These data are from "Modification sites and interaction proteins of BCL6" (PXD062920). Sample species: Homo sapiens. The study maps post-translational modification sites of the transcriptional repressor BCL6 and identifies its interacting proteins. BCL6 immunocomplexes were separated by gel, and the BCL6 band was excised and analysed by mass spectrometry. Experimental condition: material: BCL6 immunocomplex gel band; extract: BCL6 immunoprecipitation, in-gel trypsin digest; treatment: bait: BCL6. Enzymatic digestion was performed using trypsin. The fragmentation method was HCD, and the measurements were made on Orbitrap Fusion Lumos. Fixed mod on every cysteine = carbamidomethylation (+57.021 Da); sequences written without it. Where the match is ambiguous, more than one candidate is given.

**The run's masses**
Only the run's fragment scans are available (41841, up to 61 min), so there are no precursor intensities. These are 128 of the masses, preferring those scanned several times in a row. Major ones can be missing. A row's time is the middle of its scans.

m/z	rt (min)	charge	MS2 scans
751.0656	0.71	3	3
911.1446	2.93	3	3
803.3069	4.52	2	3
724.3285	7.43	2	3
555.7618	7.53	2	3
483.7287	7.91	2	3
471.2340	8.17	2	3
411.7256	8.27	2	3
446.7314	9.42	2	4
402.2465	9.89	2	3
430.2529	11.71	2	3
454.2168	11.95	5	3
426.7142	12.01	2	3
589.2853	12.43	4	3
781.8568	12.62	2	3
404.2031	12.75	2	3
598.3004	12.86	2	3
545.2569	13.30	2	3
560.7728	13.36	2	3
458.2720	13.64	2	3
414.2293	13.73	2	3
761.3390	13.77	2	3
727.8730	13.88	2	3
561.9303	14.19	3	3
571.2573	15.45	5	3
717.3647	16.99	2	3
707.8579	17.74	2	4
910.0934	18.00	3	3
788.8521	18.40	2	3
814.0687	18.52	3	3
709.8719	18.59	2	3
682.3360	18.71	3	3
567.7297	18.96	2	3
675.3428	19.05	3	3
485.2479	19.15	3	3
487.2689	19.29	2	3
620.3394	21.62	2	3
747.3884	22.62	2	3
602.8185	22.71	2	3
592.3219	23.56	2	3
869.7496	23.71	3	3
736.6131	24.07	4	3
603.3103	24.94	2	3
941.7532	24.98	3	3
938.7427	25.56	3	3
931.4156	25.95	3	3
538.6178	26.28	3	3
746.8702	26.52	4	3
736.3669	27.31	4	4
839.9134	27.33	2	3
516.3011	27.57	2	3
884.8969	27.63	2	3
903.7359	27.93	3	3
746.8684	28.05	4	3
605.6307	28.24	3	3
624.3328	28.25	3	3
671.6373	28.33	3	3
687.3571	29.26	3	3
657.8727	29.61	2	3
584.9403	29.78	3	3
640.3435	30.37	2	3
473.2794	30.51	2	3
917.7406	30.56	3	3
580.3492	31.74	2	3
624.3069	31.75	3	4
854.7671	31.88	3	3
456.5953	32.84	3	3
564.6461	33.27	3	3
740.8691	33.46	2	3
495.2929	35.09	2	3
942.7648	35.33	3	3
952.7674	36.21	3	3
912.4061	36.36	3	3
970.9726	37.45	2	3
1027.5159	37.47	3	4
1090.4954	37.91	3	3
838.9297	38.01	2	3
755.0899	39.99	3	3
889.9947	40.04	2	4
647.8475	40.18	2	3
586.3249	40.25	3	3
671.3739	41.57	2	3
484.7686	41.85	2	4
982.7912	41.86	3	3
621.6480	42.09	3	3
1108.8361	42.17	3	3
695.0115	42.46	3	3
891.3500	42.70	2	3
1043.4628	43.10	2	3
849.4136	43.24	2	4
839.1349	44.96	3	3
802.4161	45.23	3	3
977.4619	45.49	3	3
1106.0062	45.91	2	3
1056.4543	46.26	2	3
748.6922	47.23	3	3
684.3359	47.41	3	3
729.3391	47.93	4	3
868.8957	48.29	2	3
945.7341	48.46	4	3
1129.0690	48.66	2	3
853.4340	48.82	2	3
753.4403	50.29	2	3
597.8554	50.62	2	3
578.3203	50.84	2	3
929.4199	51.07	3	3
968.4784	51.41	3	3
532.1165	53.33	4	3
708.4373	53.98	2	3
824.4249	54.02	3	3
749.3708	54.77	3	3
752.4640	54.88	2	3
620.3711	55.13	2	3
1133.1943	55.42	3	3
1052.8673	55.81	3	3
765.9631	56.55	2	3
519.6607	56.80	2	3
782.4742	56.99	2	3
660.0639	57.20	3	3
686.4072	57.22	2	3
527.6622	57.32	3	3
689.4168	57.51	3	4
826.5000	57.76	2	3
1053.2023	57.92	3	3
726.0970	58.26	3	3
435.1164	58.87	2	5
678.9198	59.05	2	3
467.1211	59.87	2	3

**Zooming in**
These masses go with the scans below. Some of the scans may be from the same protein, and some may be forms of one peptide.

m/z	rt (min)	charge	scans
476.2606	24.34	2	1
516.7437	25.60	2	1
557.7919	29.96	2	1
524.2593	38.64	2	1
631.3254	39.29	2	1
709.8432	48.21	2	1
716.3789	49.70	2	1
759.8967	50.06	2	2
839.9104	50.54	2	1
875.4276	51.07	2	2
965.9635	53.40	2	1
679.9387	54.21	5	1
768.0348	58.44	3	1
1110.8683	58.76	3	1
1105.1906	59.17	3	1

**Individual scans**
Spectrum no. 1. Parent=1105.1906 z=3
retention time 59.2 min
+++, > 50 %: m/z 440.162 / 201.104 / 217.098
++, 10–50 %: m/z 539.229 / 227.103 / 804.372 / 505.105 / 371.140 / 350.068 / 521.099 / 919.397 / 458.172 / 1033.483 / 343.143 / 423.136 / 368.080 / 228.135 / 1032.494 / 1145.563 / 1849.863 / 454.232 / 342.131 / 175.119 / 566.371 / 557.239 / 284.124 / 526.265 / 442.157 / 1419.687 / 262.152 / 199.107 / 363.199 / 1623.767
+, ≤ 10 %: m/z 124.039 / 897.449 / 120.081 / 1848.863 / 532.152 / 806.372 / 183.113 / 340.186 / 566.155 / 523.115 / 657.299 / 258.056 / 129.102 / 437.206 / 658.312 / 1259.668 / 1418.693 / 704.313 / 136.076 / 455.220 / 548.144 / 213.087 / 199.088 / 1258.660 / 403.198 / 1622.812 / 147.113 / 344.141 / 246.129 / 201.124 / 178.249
Peak annotations:
120.081: imm F
136.076: imm Y
175.119: y(1)
183.113: internal-LS-H2O
199.107: internal-PE-CO
201.124: internal-LS
213.087: internal-DP
227.103: internal-PE
228.135: internal-IN
258.056: b(2)
262.152: y(2)
284.124: internal-PEG
340.186: internal-PEI
342.131: internal-DPE
343.143: a(3)
363.199: y(3)
371.140: b(3)
440.162: b(4)-H2O
454.232: internal-PEIN
458.172: b(4)
526.265: y(4)
539.229: b(5)-H2O
557.239: b(5)
657.299: y(5)
704.313: internal-PEGFCI
804.372: y(6)
897.449: b(8)
919.397: y(7)
1032.494: y(8)
1145.563: y(9)
1258.660: y(10)
1259.668: y(10) M+1
1418.693: y(11)
1419.687: y(24)-H2O 2+
1848.863: y(15)
1849.863: y(15) M+1
Proposed sequence: CN(-17.03)LSVINLDPEINPEGFCILLDFMYTSR (75%)

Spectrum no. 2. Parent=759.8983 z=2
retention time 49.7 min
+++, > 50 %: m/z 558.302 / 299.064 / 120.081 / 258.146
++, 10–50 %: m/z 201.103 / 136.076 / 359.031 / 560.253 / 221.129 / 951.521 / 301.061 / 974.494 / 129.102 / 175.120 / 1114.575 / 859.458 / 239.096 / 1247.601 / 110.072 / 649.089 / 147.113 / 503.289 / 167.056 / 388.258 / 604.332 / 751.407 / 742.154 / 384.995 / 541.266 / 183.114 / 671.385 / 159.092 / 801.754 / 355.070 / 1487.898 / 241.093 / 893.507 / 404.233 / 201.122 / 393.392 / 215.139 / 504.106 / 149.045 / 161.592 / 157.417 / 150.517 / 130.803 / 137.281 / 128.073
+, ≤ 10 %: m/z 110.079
Peak annotations:
120.081: imm F
129.102: y(1)-H2O
136.076: imm Y
147.113: y(1)
258.146: b(3)
388.258: y(3)
503.289: y(4)
604.332: y(5)
751.407: y(6)
951.521: y(8)
1114.575: y(9)
Proposed sequence: SGLFYSIFTDQLK (99%)

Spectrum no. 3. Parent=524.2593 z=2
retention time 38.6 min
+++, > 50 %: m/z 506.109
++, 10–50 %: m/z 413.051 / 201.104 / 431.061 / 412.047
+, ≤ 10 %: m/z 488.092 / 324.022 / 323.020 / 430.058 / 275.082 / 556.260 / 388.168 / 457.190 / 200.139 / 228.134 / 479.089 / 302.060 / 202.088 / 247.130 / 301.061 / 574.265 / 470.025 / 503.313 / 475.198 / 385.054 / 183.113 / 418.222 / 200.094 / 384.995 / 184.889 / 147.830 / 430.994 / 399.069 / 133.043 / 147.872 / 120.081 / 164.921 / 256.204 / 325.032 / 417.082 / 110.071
Peak annotations:
133.043: a(1)
247.130: y(2)
275.082: b(2)
388.168: b(3)
457.190: b(4)-H2O
475.198: b(4)
556.260: b(5)-H2O
574.265: b(5)
Proposed sequence: CNLSVINLD (75%)

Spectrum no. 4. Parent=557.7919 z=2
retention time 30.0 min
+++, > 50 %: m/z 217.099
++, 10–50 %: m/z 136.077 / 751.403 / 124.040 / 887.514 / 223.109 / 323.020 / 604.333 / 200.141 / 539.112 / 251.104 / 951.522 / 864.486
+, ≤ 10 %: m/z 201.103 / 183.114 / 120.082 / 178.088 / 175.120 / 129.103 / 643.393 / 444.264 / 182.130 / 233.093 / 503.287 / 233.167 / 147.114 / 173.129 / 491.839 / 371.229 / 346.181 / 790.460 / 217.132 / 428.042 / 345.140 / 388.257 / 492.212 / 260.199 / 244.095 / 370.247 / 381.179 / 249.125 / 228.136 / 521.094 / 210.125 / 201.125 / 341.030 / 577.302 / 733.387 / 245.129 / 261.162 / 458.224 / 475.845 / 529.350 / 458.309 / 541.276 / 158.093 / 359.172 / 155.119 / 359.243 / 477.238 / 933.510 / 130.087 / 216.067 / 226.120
Compared with scan 2, the neutral mass is about 404.21 Da lighter. Recurring here: scan 2's y(1), y(3), y(4), y(5), y(6) and y(8).
Peak annotations:
120.082: imm F
129.103: y(1)-H2O
130.087: y(1)-NH3
136.077: imm Y
147.114: y(1)
223.109: a(2)
233.093: b(2)-H2O
251.104: b(2)
260.199: y(2)
345.140: internal-TDQ
346.181: b(3)-H2O
370.247: y(3)-H2O
371.229: y(3)-NH3
388.257: y(3)
458.224: internal-TDQL
477.238: internal-IFTD
492.212: internal-FTDQ
503.287: y(4)
604.333: y(5)
733.387: y(6)-H2O
751.403: y(6)
864.486: y(7)
933.510: y(8)-H2O
951.522: y(8)
Proposed sequence: YSIFTDQLK (99%)

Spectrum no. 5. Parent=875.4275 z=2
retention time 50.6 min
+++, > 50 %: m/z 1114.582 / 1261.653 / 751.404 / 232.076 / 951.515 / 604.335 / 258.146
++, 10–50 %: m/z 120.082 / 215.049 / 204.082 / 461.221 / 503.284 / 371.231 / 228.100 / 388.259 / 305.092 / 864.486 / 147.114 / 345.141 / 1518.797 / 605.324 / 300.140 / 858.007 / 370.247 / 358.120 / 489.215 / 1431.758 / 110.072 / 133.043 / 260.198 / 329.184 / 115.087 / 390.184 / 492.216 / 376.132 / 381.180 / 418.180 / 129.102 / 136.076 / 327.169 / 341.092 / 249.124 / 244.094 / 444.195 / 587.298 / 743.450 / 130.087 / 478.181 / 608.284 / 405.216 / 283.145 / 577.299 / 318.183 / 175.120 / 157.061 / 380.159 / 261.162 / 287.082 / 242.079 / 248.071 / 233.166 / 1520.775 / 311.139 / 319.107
Compared with scan 2, this peptide measures about 231.06 Da heavier. The peaks in common include scan 2's y(1), y(3), y(4), y(5), y(6), y(8) and y(9). Shifted by that mass: that scan's b(3) to 489.215 (b(5) here).
Peak annotations:
120.082: imm F
129.102: y(1)-H2O
130.087: y(1)-NH3
133.043: imm C(cam)
136.076: imm Y
147.114: y(1)
204.082: a(2)
232.076: b(2)
233.166: internal-LF-CO
244.094: internal-DQ
248.071: internal-CS
249.124: internal-FT
258.146: internal-SGL
260.198: y(2)
261.162: internal-LF
283.145: internal-FY-CO
287.082: internal-CSG-H2O
305.092: internal-CSG
311.139: internal-FY
318.183: internal-GLF
319.107: b(3)
345.141: internal-TDQ
358.120: b(4)-H2O
370.247: y(3)-H2O
371.231: y(3)-NH3
376.132: b(4)
388.259: y(3)
405.216: internal-SGLF
418.180: internal-CSGL
461.221: a(5)
489.215: b(5)
503.284: y(4)
604.335: y(5)
751.404: y(6)
864.486: y(7)
951.515: y(8)
1114.582: y(9)
1261.653: y(10)
1431.758: y(12)
1518.797: y(13)
Proposed sequence: ACSGLFYSIFTDQLK (99%)

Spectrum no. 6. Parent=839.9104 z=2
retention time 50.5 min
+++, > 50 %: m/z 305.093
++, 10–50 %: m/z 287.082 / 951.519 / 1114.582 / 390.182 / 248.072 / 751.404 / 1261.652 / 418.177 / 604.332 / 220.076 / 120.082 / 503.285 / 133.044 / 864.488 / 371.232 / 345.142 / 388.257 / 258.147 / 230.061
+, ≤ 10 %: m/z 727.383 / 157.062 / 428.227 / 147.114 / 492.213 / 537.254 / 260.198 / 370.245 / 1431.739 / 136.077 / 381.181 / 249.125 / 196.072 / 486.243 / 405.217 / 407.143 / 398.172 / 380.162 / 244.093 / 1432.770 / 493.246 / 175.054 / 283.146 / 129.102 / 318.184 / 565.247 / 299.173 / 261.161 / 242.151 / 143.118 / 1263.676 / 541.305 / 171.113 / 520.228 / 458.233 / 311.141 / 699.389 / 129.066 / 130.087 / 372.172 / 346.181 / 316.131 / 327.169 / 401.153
Relative to scan 5, this peptide measures about 71.03 Da lighter. Recurring here: that scan's y(3), y(4), y(5), y(6), y(7), y(8), y(9) and y(10). Shifted by that mass: that scan's b(3) to 248.072 (b(2) here), b(4) to 305.093 (b(3) here), b(5) to 418.177 (b(4) here).
Peak annotations:
120.082: imm F
129.102: y(1)-H2O
130.087: y(1)-NH3
133.044: a(1)
136.077: imm Y
143.118: internal-GL-CO
147.114: y(1)
171.113: internal-GL
220.076: a(2)
230.061: b(2)-H2O
242.151: internal-QL
244.093: internal-DQ
248.072: b(2)
249.125: internal-FT
258.147: internal-SGL
260.198: y(2)
261.161: internal-LF
283.146: internal-FY-CO
287.082: b(3)-H2O
305.093: b(3)
311.141: internal-FY
318.184: internal-GLF
345.142: internal-TDQ
370.245: y(3)-H2O
371.232: y(3)-NH3
380.162: internal-FYS-H2O
388.257: y(3)
390.182: a(4)
398.172: internal-FYS
405.217: internal-SGLF
418.177: b(4)
492.213: internal-FTDQ
503.285: y(4)
537.254: a(5)
565.247: b(5)
604.332: y(5)
751.404: y(6)
864.488: y(7)
951.519: y(8)
1114.582: y(9)
1261.652: y(10)
Proposed sequence: CSGLFYSIFTDQLK (99%)

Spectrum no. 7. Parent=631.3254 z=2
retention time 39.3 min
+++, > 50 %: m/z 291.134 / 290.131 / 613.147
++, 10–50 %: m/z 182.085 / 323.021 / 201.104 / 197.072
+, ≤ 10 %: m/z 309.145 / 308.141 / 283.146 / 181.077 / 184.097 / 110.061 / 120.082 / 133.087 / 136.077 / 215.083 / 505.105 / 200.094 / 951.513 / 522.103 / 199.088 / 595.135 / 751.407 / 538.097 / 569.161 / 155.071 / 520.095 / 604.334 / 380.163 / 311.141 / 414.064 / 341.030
Relative to scan 4, this peptide measures about 147.07 Da heavier. Recurring here: that scan's y(5), y(6) and y(8).
Peak annotations:
120.082: imm F
136.077: imm Y
283.146: a(2)
311.141: b(2)
380.163: b(3)-H2O
604.334: y(5)
751.407: y(6)
951.513: y(8)
Proposed sequence: FYSIFTDQLK (50%)

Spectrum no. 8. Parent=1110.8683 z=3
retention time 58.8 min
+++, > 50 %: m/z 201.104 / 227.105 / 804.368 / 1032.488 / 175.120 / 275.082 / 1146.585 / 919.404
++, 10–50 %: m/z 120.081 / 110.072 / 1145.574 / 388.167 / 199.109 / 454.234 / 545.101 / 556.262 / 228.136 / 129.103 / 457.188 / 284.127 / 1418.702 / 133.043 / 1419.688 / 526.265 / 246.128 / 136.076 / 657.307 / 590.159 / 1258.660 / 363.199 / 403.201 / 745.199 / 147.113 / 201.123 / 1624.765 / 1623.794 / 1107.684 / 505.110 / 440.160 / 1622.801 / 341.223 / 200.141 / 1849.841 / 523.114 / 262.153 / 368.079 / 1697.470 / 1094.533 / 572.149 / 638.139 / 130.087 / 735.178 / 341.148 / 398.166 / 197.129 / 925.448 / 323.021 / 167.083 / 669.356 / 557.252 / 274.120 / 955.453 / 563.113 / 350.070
Peak annotations:
120.081: imm F
133.043: a(1)
136.076: imm Y
175.120: y(1)
199.109: internal-PE-CO
200.141: internal-NL-CO
201.123: internal-LS
227.105: internal-PE
228.136: internal-NL
262.153: y(2)
275.082: b(2)
284.127: internal-PEG
341.148: internal-NPE
341.223: internal-INL
363.199: y(3)
388.167: b(3)
398.166: internal-NPEG
454.234: internal-PEIN
457.188: b(4)-H2O
526.265: y(4)
556.262: b(5)-H2O
657.307: y(5)
804.368: y(6)
919.404: y(7)
1032.488: y(8)
1145.574: y(9)
1146.585: y(9) M+1
1258.660: y(10)
Proposed sequence: CNLSVINLDPEINPEGFCILLDFMYTSR (99%)

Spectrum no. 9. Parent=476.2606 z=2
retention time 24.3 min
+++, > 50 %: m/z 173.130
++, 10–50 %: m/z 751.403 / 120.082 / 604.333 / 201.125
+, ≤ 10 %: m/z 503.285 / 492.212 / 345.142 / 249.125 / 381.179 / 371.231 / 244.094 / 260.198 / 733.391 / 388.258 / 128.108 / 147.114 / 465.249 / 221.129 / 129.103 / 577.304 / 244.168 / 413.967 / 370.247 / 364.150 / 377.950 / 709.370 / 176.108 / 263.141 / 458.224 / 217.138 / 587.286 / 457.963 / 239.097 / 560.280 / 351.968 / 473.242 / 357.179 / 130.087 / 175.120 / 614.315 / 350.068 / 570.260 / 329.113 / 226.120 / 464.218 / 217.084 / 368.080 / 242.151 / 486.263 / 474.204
Against scan 4, this peptide measures about 163.06 Da lighter. Recurring here: that scan's y(1), y(2), y(3), y(4), y(5) and y(6).
Peak annotations:
120.082: imm F
129.103: y(1)-H2O
130.087: y(1)-NH3
147.114: y(1)
173.130: a(2)
201.125: b(2)
217.084: internal-TD
221.129: internal-FT-CO
242.151: internal-QL
244.094: internal-DQ
249.125: internal-FT
260.198: y(2)
345.142: internal-TDQ
357.179: internal-DQL
364.150: internal-FTD
370.247: y(3)-H2O
371.231: y(3)-NH3
388.258: y(3)
458.224: internal-TDQL
486.263: y(4)-NH3
492.212: internal-FTDQ
503.285: y(4)
604.333: y(5)
733.391: y(6)-H2O
751.403: y(6)
Proposed sequence: SIFTDQLK (99%)

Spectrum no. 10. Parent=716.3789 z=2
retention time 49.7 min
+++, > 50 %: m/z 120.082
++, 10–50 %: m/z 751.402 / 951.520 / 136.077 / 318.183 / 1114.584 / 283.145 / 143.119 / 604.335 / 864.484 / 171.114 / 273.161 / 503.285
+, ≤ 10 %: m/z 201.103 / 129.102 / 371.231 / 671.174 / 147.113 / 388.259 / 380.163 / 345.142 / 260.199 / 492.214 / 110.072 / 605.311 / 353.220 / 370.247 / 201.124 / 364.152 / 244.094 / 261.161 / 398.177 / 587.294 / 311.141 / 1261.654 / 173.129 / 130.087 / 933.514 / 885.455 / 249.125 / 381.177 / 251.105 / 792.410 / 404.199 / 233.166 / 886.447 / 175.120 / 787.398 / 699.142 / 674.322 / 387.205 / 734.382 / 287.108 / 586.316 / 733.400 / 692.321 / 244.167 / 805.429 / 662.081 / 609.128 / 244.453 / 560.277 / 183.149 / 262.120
Relative to scan 2, the neutral mass is about 87.04 Da lighter. Recurring here: that scan's y(1), y(3), y(4), y(5), y(6), y(8) and y(9). Moved by the same mass: scan 2's b(3) to 171.114 (b(2) here).
Peak annotations:
120.082: imm F
129.102: y(1)-H2O
130.087: y(1)-NH3
136.077: imm Y
143.119: a(2)
147.113: y(1)
171.114: b(2)
173.129: internal-SI-CO
201.124: internal-SI
233.166: internal-LF-CO
244.094: internal-DQ
249.125: internal-FT
251.105: internal-YS
260.199: y(2)
261.161: internal-LF
283.145: internal-FY-CO
311.141: internal-FY
318.183: b(3)
345.142: internal-TDQ
364.152: internal-FTD
370.247: y(3)-H2O
371.231: y(3)-NH3
388.259: y(3)
492.214: internal-FTDQ
503.285: y(4)
604.335: y(5)
734.382: y(6)-NH3
751.402: y(6)
864.484: y(7)
933.514: y(8)-H2O
951.520: y(8)
1114.584: y(9)
1261.654: y(10)
Proposed sequence: GLFYSIFTDQLK (99%)

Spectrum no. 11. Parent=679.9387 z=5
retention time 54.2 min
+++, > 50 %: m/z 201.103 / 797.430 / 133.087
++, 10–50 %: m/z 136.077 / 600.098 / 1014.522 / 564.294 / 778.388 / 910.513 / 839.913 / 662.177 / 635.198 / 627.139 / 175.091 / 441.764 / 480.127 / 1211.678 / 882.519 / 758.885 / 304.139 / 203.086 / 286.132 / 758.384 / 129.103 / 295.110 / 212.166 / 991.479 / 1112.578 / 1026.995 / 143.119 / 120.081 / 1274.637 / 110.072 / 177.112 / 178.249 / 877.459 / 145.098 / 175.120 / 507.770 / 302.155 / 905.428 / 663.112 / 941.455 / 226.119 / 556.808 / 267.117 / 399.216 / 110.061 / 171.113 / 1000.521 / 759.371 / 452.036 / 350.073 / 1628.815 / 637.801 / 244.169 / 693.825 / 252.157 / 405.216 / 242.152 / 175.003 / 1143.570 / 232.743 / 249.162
Peak annotations:
110.072: imm H
129.103: y(1)-H2O
136.077: imm Y
249.162: b(4) 2+
302.155: internal-MAV
399.216: b(7) 2+
405.216: internal-YLQ
507.770: y(8) 2+
556.808: b(10) 2+
564.294: y(4)
637.801: y(10) 2+
758.384: y(12) 2+
758.885: y(12) 2+ M+1
778.388: y(6)
797.430: b(7)
839.913: y(13) 2+
877.459: y(7)
882.519: a(8)
905.428: y(14) 2+
910.513: b(8)
991.479: y(16) 2+
1014.522: y(8)
1026.995: y(17) 2+
1112.578: b(10)
1143.570: y(9)
1211.678: b(11)
Proposed sequence: LNLREGNIMAVMATAMYLQMEHVVDTCRK isolated at M+1 (99%)

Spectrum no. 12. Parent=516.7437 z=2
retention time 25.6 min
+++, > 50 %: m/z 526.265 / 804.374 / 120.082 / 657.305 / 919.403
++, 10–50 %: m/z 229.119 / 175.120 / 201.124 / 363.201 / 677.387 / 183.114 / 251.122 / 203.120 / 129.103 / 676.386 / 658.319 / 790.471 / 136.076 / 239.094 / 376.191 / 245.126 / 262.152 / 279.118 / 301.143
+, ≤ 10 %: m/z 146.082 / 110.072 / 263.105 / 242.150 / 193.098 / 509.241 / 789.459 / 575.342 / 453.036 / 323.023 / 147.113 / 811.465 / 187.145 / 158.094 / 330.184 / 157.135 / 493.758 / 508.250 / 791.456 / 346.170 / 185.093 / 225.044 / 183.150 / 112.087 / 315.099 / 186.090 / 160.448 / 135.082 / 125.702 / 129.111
Against scan 8, the neutral mass is about 2298.11 Da lighter. The peaks in common include that scan's y(1), y(2), y(3), y(4), y(5), y(6) and y(7).
Peak annotations:
112.087: imm R-NH3
120.082: imm F
136.076: imm Y
158.094: y(1)-NH3
175.120: y(1)
201.124: a(2)
229.119: b(2)
245.126: y(2)-NH3
251.122: internal-FM-CO
262.152: y(2)
263.105: internal-DF
279.118: internal-FM
346.170: y(3)-NH3
363.201: y(3)
376.191: b(3)
508.250: y(4)-H2O
509.241: y(4)-NH3
526.265: y(4)
657.305: y(5)
804.374: y(6)
919.403: y(7)
Proposed sequence: LDFMYTSR (99%)

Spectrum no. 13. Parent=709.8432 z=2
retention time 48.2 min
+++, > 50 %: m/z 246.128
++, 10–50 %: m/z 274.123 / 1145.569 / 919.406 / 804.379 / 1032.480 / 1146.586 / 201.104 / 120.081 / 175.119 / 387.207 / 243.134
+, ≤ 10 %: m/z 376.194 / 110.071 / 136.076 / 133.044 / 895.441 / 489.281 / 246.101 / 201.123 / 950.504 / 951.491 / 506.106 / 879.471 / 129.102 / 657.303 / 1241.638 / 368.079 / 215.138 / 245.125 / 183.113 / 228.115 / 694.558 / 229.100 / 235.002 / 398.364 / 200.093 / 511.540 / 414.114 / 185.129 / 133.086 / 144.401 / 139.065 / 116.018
Relative to scan 12, this peptide measures about 386.20 Da heavier. The peaks in common include scan 12's y(1), y(5), y(6) and y(7).
Peak annotations:
120.081: imm F
133.044: a(1)
136.076: imm Y
175.119: y(1)
245.125: y(2)-NH3
246.128: a(2)
274.123: b(2)
387.207: b(3)
657.303: y(5)
804.379: y(6)
919.406: y(7)
1032.480: y(8)
1145.569: y(9)
1241.638: y(10)-NH3
Proposed sequence: CILLDFMYTSR (99%)

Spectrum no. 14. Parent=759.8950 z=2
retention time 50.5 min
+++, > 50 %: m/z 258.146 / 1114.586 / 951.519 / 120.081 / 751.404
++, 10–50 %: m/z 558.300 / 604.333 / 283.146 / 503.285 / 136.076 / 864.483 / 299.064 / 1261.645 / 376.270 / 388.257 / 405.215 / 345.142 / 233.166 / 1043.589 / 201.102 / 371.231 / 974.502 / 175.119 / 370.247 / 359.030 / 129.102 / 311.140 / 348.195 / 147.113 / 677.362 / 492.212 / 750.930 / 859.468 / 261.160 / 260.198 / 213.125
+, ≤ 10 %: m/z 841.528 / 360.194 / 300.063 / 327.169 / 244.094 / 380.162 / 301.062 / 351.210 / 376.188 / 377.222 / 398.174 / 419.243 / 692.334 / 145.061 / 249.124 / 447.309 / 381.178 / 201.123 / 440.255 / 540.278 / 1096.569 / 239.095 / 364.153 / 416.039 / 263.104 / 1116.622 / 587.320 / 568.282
Same precursor as scan 2. Recurring here: scan 2's b(3), y(1), y(3), y(4), y(5), y(6), y(8) and y(9).
Peak annotations:
120.081: imm F
129.102: y(1)-H2O
136.076: imm Y
145.061: b(2)
147.113: y(1)
201.123: internal-SI
233.166: internal-LF-CO
244.094: internal-DQ
249.124: internal-FT
258.146: b(3)
260.198: y(2)
261.160: internal-LF
283.146: internal-FY-CO
311.140: internal-FY
345.142: internal-TDQ
348.195: internal-SIF
364.153: internal-FTD
370.247: y(3)-H2O
371.231: y(3)-NH3
377.222: a(4)
380.162: internal-FYS-H2O
388.257: y(3)
398.174: internal-FYS
405.215: b(4)
492.212: internal-FTDQ
503.285: y(4)
568.282: b(5)
604.333: y(5)
751.404: y(6)
864.483: y(7)
951.519: y(8)
1096.569: y(9)-H2O
1114.586: y(9)
1261.645: y(10)
Proposed sequence: SGLFYSIFTDQLK (99%)

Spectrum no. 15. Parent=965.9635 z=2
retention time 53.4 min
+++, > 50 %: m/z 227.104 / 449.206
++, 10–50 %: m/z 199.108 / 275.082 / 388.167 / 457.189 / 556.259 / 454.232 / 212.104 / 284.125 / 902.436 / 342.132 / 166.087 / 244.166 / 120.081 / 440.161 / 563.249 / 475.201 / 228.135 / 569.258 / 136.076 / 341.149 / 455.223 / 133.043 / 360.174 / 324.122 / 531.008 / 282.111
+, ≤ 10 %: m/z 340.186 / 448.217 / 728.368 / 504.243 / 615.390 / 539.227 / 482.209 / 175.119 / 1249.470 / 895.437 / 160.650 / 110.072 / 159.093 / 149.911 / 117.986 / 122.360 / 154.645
Peak annotations:
120.081: imm F
133.043: a(1)
166.087: y(1)
275.082: b(2)
284.125: internal-PEG
324.122: internal-DPE-H2O
340.186: internal-PEI
341.149: internal-NPE
342.132: internal-DPE
360.174: a(3)
388.167: b(3)
449.206: y(4)
454.232: internal-PEIN
457.189: b(4)-H2O
475.201: b(4)
556.259: b(5)-H2O
563.249: y(5)
902.436: y(8)
Proposed sequence: CNLSVINLDPEINPEGF (90%)

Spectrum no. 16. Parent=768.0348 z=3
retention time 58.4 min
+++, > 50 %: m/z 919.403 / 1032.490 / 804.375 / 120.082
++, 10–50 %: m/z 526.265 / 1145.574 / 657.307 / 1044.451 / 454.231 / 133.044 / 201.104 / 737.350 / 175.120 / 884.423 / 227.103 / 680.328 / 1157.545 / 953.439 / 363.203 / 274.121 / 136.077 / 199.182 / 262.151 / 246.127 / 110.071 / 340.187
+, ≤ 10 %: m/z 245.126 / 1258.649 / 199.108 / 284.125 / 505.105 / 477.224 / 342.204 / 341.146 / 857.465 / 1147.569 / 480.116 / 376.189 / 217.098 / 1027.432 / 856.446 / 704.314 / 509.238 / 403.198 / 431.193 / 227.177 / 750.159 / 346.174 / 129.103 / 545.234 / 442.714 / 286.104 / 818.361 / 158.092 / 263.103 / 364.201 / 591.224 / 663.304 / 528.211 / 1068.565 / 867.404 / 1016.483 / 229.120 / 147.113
Compared with scan 13, the neutral mass is about 883.41 Da heavier. The peaks in common include scan 13's y(1), y(5), y(6), y(7), y(8) and y(9). Moved by the same mass: that scan's b(2) to 1157.545 (b(10) here).
Peak annotations:
120.082: imm F
133.044: imm C(cam)
136.077: imm Y
158.092: y(1)-NH3
175.120: y(1)
199.108: a(2)
199.182: internal-IL-CO
227.103: b(2)
227.177: internal-IL
229.120: internal-LD
245.126: y(2)-NH3
262.151: y(2)
263.103: internal-DF
284.125: internal-PEG
340.187: b(3)
341.146: internal-NPE
342.204: internal-LLD
346.174: y(3)-NH3
363.203: y(3)
376.189: internal-LDF
431.193: internal-PEGF
454.231: b(4)
509.238: y(4)-NH3
526.265: y(4)
591.224: internal-PEGFC
657.307: y(5)
663.304: b(6)-NH3
680.328: b(6)
704.314: internal-PEGFCI
737.350: b(7)
804.375: y(6)
867.404: b(8)-NH3
884.423: b(8)
919.403: y(7)
1027.432: b(9)-NH3
1032.490: y(8)
1044.451: b(9)
1145.574: y(9)
1157.545: b(10)
1258.649: y(10)
Proposed sequence: PEINPEGFCILLDFMYTSR (99%)

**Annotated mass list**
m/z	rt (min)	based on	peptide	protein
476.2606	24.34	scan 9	SIFTDQLK	BCL6
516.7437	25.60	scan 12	LDFMYTSR	BCL6 (or a close relative)
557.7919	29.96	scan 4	YSIFTDQLK	BCL6
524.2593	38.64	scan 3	CNLSVINLD (uncertain)	BCL6, if the peptide is right
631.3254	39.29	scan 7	FYSIFTDQLK (uncertain)	BCL6, if the peptide is right
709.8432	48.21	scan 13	CILLDFMYTSR	BCL6
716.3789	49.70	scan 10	GLFYSIFTDQLK	BCL6
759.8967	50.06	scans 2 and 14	SGLFYSIFTDQLK	BCL6
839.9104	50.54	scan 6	CSGLFYSIFTDQLK	BCL6
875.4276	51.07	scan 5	ACSGLFYSIFTDQLK	BCL6
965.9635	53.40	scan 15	CNLSVINLDPEINPEGF	BCL6
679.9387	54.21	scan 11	LNLREGNIMAVMATAMYLQMEHVVDTCRK isolated at M+1	BCL6
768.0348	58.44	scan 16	PEINPEGFCILLDFMYTSR	BCL6
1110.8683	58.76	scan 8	CNLSVINLDPEINPEGFCILLDFMYTSR	BCL6
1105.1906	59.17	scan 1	CN(-17.03)LSVINLDPEINPEGFCILLDFMYTSR (uncertain)	BCL6, if the peptide is right

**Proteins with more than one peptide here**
- Scans 2, 4, 5, 6, 8, 9, 10, 11, 12, 13, 14, 15 and 16: 12 peptides of B-cell lymphoma 6 protein (BCL6, P41182). These scans cover residues 52-123 of its 706 residues. 1 of the peptides could also come from a close relative. Scans 1, 3 and 7 may belong here too.